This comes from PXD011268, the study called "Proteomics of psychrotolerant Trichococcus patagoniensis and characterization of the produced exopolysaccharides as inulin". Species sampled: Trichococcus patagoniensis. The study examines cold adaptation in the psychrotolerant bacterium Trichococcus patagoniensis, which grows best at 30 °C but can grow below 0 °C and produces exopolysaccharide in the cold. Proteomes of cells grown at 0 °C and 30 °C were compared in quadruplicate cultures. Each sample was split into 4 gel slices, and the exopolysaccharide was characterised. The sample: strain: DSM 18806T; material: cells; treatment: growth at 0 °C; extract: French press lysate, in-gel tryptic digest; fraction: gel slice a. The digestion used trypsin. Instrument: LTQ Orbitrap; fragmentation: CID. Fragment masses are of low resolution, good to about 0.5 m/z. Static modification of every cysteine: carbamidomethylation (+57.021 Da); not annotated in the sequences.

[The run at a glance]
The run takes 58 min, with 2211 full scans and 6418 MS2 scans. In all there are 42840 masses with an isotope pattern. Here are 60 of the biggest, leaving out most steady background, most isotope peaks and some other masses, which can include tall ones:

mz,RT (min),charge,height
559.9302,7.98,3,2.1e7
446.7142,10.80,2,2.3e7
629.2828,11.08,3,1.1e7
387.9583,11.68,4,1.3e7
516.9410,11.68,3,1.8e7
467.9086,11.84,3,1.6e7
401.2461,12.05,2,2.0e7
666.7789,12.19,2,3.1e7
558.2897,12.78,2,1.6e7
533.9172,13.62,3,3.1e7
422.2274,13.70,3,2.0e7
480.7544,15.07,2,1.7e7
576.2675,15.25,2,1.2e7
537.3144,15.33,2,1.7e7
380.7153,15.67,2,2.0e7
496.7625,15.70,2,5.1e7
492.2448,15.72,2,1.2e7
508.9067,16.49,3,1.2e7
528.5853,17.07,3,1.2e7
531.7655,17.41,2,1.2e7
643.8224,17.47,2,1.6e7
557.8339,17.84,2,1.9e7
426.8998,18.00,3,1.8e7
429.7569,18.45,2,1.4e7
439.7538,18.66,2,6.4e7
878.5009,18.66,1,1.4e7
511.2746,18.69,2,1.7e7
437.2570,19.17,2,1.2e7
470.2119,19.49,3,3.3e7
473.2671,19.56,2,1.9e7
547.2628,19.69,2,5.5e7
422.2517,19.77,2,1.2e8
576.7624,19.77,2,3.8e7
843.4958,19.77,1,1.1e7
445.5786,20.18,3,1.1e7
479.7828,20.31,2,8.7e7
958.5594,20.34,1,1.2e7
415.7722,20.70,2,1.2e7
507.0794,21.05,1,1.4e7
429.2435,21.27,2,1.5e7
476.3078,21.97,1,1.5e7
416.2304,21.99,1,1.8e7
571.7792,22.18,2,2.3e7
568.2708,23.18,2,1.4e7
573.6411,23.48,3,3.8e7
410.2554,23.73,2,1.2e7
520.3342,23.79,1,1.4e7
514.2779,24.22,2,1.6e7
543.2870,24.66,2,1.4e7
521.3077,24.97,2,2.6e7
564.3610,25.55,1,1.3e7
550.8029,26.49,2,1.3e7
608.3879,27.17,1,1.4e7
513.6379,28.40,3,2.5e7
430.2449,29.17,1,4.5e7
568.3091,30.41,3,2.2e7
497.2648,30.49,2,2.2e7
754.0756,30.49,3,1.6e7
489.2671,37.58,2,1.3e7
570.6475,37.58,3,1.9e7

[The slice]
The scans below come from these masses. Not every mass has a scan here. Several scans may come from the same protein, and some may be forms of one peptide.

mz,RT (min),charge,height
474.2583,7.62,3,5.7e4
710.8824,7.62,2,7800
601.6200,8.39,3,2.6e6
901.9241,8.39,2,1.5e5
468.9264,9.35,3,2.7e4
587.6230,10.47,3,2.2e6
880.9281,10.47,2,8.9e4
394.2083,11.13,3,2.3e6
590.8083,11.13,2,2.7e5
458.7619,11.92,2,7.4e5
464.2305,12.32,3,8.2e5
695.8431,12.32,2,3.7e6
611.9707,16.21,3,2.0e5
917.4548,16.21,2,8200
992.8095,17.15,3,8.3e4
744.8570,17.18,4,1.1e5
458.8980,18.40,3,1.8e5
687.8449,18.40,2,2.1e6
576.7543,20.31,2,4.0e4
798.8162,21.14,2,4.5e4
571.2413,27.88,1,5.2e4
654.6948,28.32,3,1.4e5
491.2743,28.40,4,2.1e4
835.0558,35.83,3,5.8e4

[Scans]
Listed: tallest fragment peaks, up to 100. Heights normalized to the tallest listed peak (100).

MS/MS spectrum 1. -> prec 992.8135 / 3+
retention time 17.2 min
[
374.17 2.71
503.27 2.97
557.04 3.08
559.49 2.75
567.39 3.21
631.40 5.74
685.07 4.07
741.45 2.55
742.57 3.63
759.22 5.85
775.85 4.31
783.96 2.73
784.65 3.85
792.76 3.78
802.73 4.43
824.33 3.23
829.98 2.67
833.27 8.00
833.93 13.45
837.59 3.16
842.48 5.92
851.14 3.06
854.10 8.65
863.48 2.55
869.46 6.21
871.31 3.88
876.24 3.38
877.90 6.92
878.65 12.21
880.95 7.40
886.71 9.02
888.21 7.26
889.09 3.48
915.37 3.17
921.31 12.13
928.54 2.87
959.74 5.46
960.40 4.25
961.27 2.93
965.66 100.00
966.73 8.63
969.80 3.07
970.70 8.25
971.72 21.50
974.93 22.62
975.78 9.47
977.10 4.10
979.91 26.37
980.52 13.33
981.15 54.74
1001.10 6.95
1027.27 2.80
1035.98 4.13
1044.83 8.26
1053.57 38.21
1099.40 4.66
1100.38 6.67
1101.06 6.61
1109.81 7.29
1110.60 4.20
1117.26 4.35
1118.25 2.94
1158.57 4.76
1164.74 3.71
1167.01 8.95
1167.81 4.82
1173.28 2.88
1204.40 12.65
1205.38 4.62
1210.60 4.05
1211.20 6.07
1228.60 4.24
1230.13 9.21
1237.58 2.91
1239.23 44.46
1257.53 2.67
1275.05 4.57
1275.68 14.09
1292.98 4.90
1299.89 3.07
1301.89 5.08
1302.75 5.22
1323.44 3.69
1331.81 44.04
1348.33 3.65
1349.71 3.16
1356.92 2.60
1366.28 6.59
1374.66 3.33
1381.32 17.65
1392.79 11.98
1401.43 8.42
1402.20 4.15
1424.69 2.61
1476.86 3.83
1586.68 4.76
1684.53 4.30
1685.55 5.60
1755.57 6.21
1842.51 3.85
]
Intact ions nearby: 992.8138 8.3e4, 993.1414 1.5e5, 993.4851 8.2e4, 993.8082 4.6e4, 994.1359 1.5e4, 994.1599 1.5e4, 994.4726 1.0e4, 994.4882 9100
Ranked matches:
1. QSVGQGSNIM(ox)PTRETVASQTEQQEQAR	99%
Assignments: 374.17 = y3, 503.27 = y4, 631.40 = y5, 1204.40 = y10, 1275.68 = y11, 1374.66 = y12, 880.95 = y15^2, 979.91 = y17^2, 1053.57 = y18^2, 1167.01 = y20^2, 1210.60 = y21^2, 1239.23 = y22^2, 1331.81 = y24^2, 1381.32 = y25^2, 1424.69 = y26^2, 886.71 = b17^2, 1237.58 = b23^2, 1366.28 = b25^2, 1401.43 = b26^2, 1257.53 = y11-H2O, 1230.13 = y22-H2O^2, 1392.79 = b26-H2O^2, 921.31 = y25^3 or b18-H2O^2, 1044.83 = b20^2 or y18-H2O^2, 1205.38 = y10 13C

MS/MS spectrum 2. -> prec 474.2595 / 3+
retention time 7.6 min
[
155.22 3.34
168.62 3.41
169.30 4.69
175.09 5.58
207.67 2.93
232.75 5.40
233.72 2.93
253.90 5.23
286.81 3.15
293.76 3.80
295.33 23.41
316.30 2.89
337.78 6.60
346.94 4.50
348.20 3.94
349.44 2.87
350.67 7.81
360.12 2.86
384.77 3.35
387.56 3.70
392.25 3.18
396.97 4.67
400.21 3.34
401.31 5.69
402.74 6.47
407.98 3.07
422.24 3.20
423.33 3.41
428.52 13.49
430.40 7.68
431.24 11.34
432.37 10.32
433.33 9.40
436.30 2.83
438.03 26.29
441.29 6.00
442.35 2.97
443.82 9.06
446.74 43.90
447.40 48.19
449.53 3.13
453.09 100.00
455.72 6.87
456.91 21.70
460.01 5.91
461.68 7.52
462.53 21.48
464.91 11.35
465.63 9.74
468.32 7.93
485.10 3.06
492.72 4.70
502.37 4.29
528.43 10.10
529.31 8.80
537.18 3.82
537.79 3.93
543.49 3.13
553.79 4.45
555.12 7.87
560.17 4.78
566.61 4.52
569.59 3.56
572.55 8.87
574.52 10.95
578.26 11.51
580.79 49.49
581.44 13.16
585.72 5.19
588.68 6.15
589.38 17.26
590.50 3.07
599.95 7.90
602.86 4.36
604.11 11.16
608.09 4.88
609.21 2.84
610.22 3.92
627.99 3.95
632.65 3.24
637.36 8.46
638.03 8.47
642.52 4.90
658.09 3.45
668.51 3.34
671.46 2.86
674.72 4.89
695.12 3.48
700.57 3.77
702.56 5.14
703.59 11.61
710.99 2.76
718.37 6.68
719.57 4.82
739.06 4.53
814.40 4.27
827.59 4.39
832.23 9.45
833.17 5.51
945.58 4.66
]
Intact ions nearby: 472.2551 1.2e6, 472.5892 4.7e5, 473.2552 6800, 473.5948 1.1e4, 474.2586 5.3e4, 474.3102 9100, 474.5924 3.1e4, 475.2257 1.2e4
Ranked matches:
1. M(ox)LSKQVESAQKR	99%
Assignments: 175.09 = y1, 431.24 = y3, 502.37 = y4, 589.38 = y5, 295.33 = y5^2, 718.37 = y6, 945.58 = y8, 580.79 = y10^2, 637.36 = y11^2, 348.20 = b3, 604.11 = b5, 703.59 = b6, 832.23 = b7, 528.43 = y9-H2O^2, 590.50 = y5 13C, 833.17 = b7 13C

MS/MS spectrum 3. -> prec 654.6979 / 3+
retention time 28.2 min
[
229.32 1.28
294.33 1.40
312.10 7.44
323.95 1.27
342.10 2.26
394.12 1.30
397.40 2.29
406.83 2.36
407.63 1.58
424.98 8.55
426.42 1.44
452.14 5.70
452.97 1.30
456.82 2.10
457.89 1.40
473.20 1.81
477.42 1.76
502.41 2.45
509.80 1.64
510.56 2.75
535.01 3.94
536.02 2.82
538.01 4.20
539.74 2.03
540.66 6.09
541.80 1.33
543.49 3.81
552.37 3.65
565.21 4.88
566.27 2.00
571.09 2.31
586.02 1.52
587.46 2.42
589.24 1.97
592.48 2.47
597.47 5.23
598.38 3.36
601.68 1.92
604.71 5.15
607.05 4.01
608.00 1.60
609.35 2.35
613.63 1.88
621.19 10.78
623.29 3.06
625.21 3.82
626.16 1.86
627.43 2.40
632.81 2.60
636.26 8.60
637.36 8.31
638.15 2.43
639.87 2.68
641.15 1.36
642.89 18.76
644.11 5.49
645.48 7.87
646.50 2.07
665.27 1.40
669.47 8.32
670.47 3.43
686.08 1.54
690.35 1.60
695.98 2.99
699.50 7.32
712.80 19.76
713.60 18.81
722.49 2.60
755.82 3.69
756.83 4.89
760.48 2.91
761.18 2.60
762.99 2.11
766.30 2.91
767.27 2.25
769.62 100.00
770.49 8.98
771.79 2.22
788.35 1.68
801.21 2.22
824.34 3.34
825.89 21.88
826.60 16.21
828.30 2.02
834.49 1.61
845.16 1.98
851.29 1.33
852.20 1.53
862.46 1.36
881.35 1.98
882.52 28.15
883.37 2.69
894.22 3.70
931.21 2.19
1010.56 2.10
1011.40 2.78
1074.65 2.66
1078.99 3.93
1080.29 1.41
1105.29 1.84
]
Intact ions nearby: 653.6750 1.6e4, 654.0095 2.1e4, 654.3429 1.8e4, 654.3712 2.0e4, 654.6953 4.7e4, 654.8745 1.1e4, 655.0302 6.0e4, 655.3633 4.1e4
Ranked matches:
1. TPLIISGQAEKSTALYNR	99%
Assignments: 452.14 = y3, 565.21 = y4, 636.26 = y5, 824.34 = y7, 669.47 = y12^2, 712.80 = y13^2, 769.62 = y14^2, 825.89 = y15^2, 882.52 = y16^2, 621.19 = y17^3, 312.10 = b3, 625.21 = b6, 1010.56 = b10, 755.82 = b15^2, 452.97 = y3 13C, 566.27 = y4 13C, 626.16 = b6 13C

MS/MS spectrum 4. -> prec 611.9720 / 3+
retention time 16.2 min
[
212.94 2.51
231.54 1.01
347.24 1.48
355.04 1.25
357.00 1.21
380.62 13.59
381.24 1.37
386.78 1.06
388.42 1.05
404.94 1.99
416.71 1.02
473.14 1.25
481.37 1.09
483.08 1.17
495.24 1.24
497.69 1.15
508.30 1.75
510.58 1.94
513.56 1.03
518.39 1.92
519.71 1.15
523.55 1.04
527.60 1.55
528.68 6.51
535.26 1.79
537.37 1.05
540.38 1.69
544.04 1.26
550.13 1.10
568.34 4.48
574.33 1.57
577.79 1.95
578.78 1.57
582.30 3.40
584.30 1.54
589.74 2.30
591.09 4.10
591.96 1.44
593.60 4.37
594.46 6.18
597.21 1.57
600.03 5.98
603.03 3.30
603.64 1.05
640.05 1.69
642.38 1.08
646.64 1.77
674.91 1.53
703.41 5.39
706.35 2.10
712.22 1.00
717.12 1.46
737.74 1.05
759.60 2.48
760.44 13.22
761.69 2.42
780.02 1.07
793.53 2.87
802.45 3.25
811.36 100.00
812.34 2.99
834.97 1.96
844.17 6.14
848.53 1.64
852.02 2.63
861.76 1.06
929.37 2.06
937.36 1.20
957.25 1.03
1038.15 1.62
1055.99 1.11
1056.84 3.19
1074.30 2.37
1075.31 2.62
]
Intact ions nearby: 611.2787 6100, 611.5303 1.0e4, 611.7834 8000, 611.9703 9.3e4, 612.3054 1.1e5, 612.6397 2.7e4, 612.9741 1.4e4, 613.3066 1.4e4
Ranked matches:
1. LVTDTSKVTEPEEEKE	90%
Assignments: 380.62 = y6^2, 703.41 = y12^2, 811.36 = y14^2, 212.94 = b2, 1074.30 = b10, 528.68 = b10-H2O^2, 706.35 = b13-H2O^2, 760.44 = y13^2 or y6

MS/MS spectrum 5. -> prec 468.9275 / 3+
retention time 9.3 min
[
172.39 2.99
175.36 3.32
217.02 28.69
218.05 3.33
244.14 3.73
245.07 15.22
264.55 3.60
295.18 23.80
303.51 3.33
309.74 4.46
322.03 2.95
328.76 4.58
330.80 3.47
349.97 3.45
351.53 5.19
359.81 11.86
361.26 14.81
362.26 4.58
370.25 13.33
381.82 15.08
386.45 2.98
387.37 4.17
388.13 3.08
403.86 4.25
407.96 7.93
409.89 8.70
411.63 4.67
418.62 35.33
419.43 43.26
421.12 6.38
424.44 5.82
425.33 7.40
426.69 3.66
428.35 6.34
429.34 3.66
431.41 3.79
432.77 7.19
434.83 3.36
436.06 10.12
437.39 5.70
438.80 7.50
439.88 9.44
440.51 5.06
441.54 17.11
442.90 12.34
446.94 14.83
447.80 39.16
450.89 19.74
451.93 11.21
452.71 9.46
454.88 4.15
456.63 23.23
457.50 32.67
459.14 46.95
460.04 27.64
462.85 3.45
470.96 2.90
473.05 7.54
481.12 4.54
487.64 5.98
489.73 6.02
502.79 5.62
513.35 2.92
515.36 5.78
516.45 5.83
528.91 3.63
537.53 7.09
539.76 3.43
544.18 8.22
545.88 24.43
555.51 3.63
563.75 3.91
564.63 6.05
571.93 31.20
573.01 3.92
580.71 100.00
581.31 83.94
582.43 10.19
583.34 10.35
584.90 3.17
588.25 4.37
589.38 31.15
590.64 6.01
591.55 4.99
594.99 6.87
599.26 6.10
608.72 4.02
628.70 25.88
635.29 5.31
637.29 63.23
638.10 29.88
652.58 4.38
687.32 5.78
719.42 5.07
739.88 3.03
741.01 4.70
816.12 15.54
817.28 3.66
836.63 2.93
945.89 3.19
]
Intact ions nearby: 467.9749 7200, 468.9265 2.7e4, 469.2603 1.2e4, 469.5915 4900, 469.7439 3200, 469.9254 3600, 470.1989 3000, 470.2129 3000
Relative to scan 2, this peptide measures about 16.00 Da lighter. Shared peaks include that scan's y5, y10^2 and y11^2. Shifted by that mass: scan 2's b5 to 588.25, b6 to 687.32, b7 to 816.12.
Ranked matches:
1. MLSKQVESAQKR	99%
Assignments: 589.38 = y5, 359.81 = y6^2, 580.71 = y10^2, 637.29 = y11^2, 245.07 = b2, 588.25 = b5, 687.32 = b6, 816.12 = b7, 217.02 = a2

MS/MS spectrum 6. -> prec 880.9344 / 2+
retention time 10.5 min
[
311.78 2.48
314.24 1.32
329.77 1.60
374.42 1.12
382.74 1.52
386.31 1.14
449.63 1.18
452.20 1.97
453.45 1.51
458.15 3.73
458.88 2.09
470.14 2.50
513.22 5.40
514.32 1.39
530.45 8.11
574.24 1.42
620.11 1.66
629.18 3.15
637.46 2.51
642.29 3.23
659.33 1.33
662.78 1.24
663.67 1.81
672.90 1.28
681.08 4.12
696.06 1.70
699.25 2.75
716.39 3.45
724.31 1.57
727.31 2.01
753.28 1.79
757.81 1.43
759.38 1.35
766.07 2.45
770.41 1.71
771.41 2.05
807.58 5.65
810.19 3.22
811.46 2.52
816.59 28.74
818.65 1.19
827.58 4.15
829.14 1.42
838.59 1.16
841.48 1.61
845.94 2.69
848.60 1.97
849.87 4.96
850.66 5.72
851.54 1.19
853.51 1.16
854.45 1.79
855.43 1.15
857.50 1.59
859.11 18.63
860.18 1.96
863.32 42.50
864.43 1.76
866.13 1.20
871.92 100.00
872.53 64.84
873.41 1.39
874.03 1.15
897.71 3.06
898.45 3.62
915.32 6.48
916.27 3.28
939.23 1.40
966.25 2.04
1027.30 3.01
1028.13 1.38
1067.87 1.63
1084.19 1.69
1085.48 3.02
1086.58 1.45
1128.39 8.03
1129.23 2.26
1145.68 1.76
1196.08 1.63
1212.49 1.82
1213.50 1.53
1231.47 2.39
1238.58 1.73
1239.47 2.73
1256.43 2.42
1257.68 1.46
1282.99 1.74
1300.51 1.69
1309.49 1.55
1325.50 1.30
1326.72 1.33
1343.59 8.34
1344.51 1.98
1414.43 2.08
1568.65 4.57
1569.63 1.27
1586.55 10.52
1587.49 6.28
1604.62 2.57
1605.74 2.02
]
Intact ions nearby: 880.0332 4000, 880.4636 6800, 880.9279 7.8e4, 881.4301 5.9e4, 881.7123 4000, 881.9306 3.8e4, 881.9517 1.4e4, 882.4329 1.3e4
Ranked matches:
1. ETVASQTEQQEQARR	99%
Assignments: 530.45 = y4, 915.32 = y7, 458.15 = y7^2, 637.46 = y10^2, 716.39 = y12^2, 816.59 = y14^2, 1231.47 = b11, 1586.55 = b14, 513.22 = y4-NH3, 642.29 = y5-NH3, 898.45 = y7-NH3, 1027.30 = y8-NH3, 1128.39 = y9-NH3, 1256.43 = y10-NH3, 1343.59 = y11-NH3, 1414.43 = y12-NH3, 470.14 = b5-H2O, 699.25 = b7-H2O, 1085.48 = b10-NH3, 1568.65 = b14-H2O, 871.92 = p-H2O^2, 514.32 = y4-NH3 13C, 916.27 = y7 13C, 1028.13 = y8-NH3 13C, 1086.58 = b10-NH3 13C, 1129.23 = y9-NH3 13C, 1344.51 = y11-NH3 13C, 1587.49 = b14 13C

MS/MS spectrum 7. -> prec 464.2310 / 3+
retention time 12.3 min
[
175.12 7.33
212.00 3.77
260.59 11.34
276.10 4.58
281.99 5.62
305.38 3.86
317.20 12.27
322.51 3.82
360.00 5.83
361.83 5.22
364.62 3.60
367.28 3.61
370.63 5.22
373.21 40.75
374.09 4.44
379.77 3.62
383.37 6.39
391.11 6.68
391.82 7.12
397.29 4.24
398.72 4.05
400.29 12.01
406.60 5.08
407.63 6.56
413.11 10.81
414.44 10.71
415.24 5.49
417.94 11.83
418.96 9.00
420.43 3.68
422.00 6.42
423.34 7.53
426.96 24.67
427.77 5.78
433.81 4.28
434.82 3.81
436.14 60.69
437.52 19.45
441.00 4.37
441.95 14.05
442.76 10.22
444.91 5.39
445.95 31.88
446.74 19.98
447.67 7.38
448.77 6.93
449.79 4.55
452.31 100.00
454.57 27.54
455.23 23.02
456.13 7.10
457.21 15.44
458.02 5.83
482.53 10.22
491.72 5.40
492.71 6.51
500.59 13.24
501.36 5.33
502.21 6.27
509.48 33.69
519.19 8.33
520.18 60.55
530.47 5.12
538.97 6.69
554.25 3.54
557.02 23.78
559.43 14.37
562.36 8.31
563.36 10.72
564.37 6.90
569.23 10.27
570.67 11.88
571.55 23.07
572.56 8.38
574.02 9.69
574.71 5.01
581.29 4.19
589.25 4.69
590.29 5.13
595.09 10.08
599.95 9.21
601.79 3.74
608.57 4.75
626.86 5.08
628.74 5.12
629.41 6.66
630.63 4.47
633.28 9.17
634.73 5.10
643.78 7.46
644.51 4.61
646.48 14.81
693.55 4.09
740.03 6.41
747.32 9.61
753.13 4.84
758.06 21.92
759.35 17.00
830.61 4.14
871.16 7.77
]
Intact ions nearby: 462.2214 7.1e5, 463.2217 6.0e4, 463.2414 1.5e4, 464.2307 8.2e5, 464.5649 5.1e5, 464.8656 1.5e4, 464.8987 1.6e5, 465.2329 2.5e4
Compared with scan 1, this peptide measures about 1585.75 Da lighter. Shifted by that mass, divided by the ion's charge: scan 1's y18^2 to 260.59 (y4^2 here), y21^2 to 417.94 (y7^2 here), y22^2 to 445.95 (y8^2 here).
Ranked matches:
1. QSVGQGSNIM(ox)PTR	99%
Assignments: 175.12 = y1, 276.10 = y2, 373.21 = y3, 520.18 = y4, 260.59 = y4^2, 633.28 = y5, 317.20 = y5^2, 747.32 = y6, 417.94 = y7^2, 445.95 = y8^2, 557.02 = b6, 436.14 = b9^2, 509.48 = b10^2, 599.95 = b12-H2O^2

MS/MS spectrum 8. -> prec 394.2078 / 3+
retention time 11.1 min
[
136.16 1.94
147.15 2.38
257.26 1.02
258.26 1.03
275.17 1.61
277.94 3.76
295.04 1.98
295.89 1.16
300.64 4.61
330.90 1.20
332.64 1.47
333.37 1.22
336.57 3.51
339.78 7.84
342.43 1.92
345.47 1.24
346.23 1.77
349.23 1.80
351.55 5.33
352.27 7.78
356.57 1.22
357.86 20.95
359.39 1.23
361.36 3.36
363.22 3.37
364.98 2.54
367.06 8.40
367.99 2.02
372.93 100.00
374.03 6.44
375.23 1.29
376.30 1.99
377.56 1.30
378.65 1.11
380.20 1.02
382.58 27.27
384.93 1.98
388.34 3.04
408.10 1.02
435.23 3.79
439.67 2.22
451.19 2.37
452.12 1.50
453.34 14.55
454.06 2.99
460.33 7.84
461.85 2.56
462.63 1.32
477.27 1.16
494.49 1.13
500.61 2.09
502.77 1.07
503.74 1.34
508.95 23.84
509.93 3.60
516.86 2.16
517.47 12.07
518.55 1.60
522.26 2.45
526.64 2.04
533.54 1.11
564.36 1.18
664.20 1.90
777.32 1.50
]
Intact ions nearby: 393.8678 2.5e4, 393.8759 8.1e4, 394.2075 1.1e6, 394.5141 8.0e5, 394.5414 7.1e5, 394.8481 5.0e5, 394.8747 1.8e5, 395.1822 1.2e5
Ranked matches:
1. M(ox)QKLM(ox)EIQK	99%
Assignments: 147.15 = y1, 453.34 = y7^2, 508.95 = b8-H2O^2 or y8-NH3^2

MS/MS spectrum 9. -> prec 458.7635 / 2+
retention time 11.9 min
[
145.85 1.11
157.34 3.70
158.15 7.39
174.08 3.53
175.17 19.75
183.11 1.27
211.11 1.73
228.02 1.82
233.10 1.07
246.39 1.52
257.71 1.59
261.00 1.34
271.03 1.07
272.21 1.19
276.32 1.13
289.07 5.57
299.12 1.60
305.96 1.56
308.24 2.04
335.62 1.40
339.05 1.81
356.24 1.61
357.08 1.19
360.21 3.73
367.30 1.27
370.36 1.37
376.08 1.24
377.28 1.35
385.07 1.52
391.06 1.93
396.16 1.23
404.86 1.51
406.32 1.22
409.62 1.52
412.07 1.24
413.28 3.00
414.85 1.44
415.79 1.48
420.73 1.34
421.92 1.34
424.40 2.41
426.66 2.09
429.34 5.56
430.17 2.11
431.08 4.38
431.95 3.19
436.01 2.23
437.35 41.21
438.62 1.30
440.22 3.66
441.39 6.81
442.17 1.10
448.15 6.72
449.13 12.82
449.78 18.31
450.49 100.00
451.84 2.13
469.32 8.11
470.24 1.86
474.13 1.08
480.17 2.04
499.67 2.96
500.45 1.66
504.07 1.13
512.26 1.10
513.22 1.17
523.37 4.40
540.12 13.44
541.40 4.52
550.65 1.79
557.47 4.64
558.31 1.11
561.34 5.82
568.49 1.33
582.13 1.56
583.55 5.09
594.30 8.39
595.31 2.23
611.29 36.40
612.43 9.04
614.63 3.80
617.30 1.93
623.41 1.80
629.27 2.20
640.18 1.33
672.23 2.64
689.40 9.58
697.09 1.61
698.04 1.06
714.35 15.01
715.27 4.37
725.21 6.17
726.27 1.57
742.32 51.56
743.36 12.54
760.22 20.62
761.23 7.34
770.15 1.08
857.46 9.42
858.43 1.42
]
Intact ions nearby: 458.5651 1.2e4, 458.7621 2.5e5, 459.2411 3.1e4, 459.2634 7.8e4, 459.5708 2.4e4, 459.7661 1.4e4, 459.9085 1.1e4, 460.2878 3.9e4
Ranked matches:
1. RAQIAAMR	99%
Assignments: 175.17 = y1, 448.15 = y4, 561.34 = y5, 689.40 = y6, 760.22 = y7, 469.32 = b4, 540.12 = b5, 611.29 = b6, 742.32 = b7, 289.07 = y2-NH3, 431.08 = y4-NH3, 672.23 = y6-NH3, 523.37 = b5-NH3, 594.30 = b6-NH3, 725.21 = b7-NH3, 714.35 = a7, 449.78 = p-H2O^2, 470.24 = b4 13C, 595.31 = b6-NH3 13C, 612.43 = b6 13C, 726.27 = b7-NH3 13C, 743.36 = b7 13C, 761.23 = y7 13C

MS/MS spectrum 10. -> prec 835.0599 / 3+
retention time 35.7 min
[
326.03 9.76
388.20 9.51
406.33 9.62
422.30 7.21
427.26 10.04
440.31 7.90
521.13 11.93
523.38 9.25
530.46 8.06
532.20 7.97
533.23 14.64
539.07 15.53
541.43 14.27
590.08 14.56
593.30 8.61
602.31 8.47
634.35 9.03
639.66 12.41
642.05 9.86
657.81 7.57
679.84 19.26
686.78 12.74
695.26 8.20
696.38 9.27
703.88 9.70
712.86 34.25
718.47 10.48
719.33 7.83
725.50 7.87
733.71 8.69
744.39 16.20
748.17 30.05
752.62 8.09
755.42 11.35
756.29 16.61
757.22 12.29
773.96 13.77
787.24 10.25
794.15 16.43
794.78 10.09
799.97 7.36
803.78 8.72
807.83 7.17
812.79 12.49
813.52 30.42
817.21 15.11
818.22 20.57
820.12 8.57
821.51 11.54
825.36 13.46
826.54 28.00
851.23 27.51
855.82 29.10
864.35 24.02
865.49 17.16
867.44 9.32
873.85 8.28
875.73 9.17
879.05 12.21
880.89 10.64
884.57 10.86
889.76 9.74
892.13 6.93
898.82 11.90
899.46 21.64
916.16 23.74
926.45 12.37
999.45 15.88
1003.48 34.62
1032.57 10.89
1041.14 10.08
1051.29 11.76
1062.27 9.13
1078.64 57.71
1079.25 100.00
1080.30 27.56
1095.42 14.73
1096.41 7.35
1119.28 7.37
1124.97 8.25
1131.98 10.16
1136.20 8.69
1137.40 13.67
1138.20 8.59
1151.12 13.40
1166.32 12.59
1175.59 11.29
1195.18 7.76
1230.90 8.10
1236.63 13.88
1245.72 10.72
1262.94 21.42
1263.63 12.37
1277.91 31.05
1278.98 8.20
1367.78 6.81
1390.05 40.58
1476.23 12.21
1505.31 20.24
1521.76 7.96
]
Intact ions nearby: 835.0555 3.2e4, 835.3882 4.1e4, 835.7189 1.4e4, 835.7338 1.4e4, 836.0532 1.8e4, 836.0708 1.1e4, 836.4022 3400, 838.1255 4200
Ranked matches:
1. ALGDNM(ox)GVAAYPTIDFGSGEVQM(ox)K	90%
Assignments: 521.13 = y4, 851.23 = y8, 712.86 = y13^2, 773.96 = b8, 916.16 = b10, 1079.25 = b11, 898.82 = b18^2, 1062.27 = b11-NH3, 794.15 = y7 or y14^2, 1080.30 = b11 13C

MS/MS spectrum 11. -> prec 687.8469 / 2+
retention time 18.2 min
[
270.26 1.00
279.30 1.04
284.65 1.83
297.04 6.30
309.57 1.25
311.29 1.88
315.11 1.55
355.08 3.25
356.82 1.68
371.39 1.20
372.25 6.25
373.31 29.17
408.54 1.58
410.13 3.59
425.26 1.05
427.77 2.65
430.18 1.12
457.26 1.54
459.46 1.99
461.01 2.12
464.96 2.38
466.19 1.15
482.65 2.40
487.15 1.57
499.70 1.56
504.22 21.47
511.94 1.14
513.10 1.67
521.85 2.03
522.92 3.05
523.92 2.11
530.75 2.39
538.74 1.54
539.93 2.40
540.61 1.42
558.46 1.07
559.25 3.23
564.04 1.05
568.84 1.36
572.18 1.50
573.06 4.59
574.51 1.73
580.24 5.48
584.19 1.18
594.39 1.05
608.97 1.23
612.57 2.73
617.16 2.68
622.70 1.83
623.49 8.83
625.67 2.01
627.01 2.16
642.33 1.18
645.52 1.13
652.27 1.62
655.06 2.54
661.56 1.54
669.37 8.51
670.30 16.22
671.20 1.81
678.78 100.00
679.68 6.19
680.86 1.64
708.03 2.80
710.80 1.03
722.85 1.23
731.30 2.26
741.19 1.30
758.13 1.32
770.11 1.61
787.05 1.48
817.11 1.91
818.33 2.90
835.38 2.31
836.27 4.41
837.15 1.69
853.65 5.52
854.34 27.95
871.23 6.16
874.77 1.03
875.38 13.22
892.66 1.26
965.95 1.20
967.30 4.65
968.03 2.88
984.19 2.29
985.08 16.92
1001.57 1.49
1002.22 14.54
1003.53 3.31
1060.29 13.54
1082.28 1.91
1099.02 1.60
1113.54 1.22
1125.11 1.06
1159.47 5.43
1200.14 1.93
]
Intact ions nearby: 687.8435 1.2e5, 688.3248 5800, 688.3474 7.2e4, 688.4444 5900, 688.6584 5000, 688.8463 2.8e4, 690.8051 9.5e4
Compared with scan 7, this peptide measures about 15.99 Da lighter. Shared peaks include scan 7's y3. Moved by the same mass: that scan's y4 to 504.22, y5 to 617.16, y6 to 731.30.
Ranked matches:
1. QSVGQGSNIMPTR	99%
Assignments: 373.31 = y3, 504.22 = y4, 617.16 = y5, 731.30 = y6, 818.33 = y7, 875.38 = y8, 1003.53 = y9, 1060.29 = y10, 530.75 = y10^2, 1159.47 = y11, 580.24 = y11^2, 372.25 = b4, 871.23 = b9, 1002.22 = b10, 297.04 = b3-H2O, 854.34 = b9-NH3, 678.78 = p-H2O^2

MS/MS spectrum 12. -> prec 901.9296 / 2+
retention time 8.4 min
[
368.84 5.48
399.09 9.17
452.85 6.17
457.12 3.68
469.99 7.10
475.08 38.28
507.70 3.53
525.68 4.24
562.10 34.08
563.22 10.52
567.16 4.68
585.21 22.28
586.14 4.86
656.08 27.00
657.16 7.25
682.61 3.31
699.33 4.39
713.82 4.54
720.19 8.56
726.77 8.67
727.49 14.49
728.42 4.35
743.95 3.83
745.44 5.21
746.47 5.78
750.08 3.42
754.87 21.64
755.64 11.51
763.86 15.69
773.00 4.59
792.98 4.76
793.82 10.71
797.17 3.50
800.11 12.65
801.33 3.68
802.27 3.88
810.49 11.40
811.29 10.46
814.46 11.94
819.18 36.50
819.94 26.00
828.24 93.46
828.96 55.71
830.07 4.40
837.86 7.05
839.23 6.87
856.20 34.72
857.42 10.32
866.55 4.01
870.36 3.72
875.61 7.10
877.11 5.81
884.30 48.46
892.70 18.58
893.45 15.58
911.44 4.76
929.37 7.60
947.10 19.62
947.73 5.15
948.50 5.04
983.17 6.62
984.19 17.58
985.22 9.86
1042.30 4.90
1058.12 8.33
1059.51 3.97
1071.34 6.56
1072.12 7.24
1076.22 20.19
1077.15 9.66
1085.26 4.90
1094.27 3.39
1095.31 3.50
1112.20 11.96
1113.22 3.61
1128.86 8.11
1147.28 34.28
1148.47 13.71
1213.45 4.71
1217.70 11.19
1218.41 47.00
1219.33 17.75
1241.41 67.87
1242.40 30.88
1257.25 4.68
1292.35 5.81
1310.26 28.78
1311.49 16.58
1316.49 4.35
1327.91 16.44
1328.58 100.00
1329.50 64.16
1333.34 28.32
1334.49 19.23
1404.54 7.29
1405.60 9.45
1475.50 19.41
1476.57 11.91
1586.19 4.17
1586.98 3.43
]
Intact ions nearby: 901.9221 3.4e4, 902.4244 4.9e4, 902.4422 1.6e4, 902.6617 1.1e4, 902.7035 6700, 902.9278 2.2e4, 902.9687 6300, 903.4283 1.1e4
Ranked matches:
1. AKQAADAAEKQESPTEE	99%
Assignments: 475.08 = y4, 562.10 = y5, 819.18 = y7, 947.10 = y8, 1076.22 = y9, 1147.28 = y10, 1218.41 = y11, 1333.34 = y12, 1404.54 = y13, 1475.50 = y14, 399.09 = b4, 469.99 = b5, 585.21 = b6, 656.08 = b7, 856.20 = b9, 984.19 = b10, 1112.20 = b11, 1241.41 = b12, 1328.58 = b13, 763.86 = b15^2, 457.12 = y4-H2O, 929.37 = y8-H2O, 1316.49 = y12-NH3, 567.16 = b6-H2O, 839.23 = b9-NH3, 1094.27 = b11-H2O, 1095.31 = b11-NH3, 1213.45 = a12, 892.70 = p-H2O^2, 563.22 = y5 13C, 586.14 = b6 13C, 657.16 = b7 13C, 985.22 = b10 13C, 1077.15 = y9 13C, 1113.22 = b11 13C, 1148.47 = y10 13C, 1219.33 = y11 13C, 1242.40 = b12 13C, 1329.50 = b13 13C, 1334.49 = y12 13C, 1476.57 = y14 13C

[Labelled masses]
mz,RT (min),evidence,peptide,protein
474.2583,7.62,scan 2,M(ox)LSKQVESAQKR,secA
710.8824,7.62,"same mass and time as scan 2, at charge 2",M(ox)LSKQVESAQKR,secA
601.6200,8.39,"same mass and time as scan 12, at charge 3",AKQAADAAEKQESPTEE,secA
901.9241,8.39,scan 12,AKQAADAAEKQESPTEE,secA
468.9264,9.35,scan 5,MLSKQVESAQKR,secA
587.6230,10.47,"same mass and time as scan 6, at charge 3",ETVASQTEQQEQARR,secA
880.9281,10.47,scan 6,ETVASQTEQQEQARR,secA
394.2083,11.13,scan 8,M(ox)QKLM(ox)EIQK,secA
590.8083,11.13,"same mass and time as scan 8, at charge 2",M(ox)QKLM(ox)EIQK,secA
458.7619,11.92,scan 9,RAQIAAMR,secA
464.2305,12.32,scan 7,QSVGQGSNIM(ox)PTR,secA
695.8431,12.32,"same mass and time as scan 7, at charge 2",QSVGQGSNIM(ox)PTR,secA
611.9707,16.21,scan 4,LVTDTSKVTEPEEEKE,Carbohydrate ABC transporter substrate-binding protein (CUT1 family) (A0A2T5INT0)
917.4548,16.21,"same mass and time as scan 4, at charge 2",LVTDTSKVTEPEEEKE,Carbohydrate ABC transporter substrate-binding protein (CUT1 family) (A0A2T5INT0)
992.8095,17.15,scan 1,QSVGQGSNIM(ox)PTRETVASQTEQQEQAR,secA
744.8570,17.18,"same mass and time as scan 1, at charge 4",QSVGQGSNIM(ox)PTRETVASQTEQQEQAR,secA
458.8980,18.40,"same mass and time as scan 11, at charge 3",QSVGQGSNIMPTR,secA
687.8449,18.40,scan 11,QSVGQGSNIMPTR,secA
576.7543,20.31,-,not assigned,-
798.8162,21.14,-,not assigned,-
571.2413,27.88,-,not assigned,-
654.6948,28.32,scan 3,TPLIISGQAEKSTALYNR,secA
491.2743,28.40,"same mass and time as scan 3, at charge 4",TPLIISGQAEKSTALYNR,secA
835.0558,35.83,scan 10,ALGDNM(ox)GVAAYPTIDFGSGEVQM(ox)K,Carbohydrate ABC transporter substrate-binding protein (CUT1 family) (A0A2T5INT0)

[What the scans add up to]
- Scans 1, 2, 3, 5, 6, 7, 8, 9, 11 and 12: 8 peptides of Protein translocase subunit SecA (secA, A0A2T5IMH3). These scans cover residues 219-236, 576-587 and 789-849 of its 849 residues.
- Scans 4 and 10: 2 peptides of Carbohydrate ABC transporter substrate-binding protein (CUT1 family) (C8U37_104100, A0A2T5INT0). These scans cover residues 273-296 and 409-424 of its 424 residues.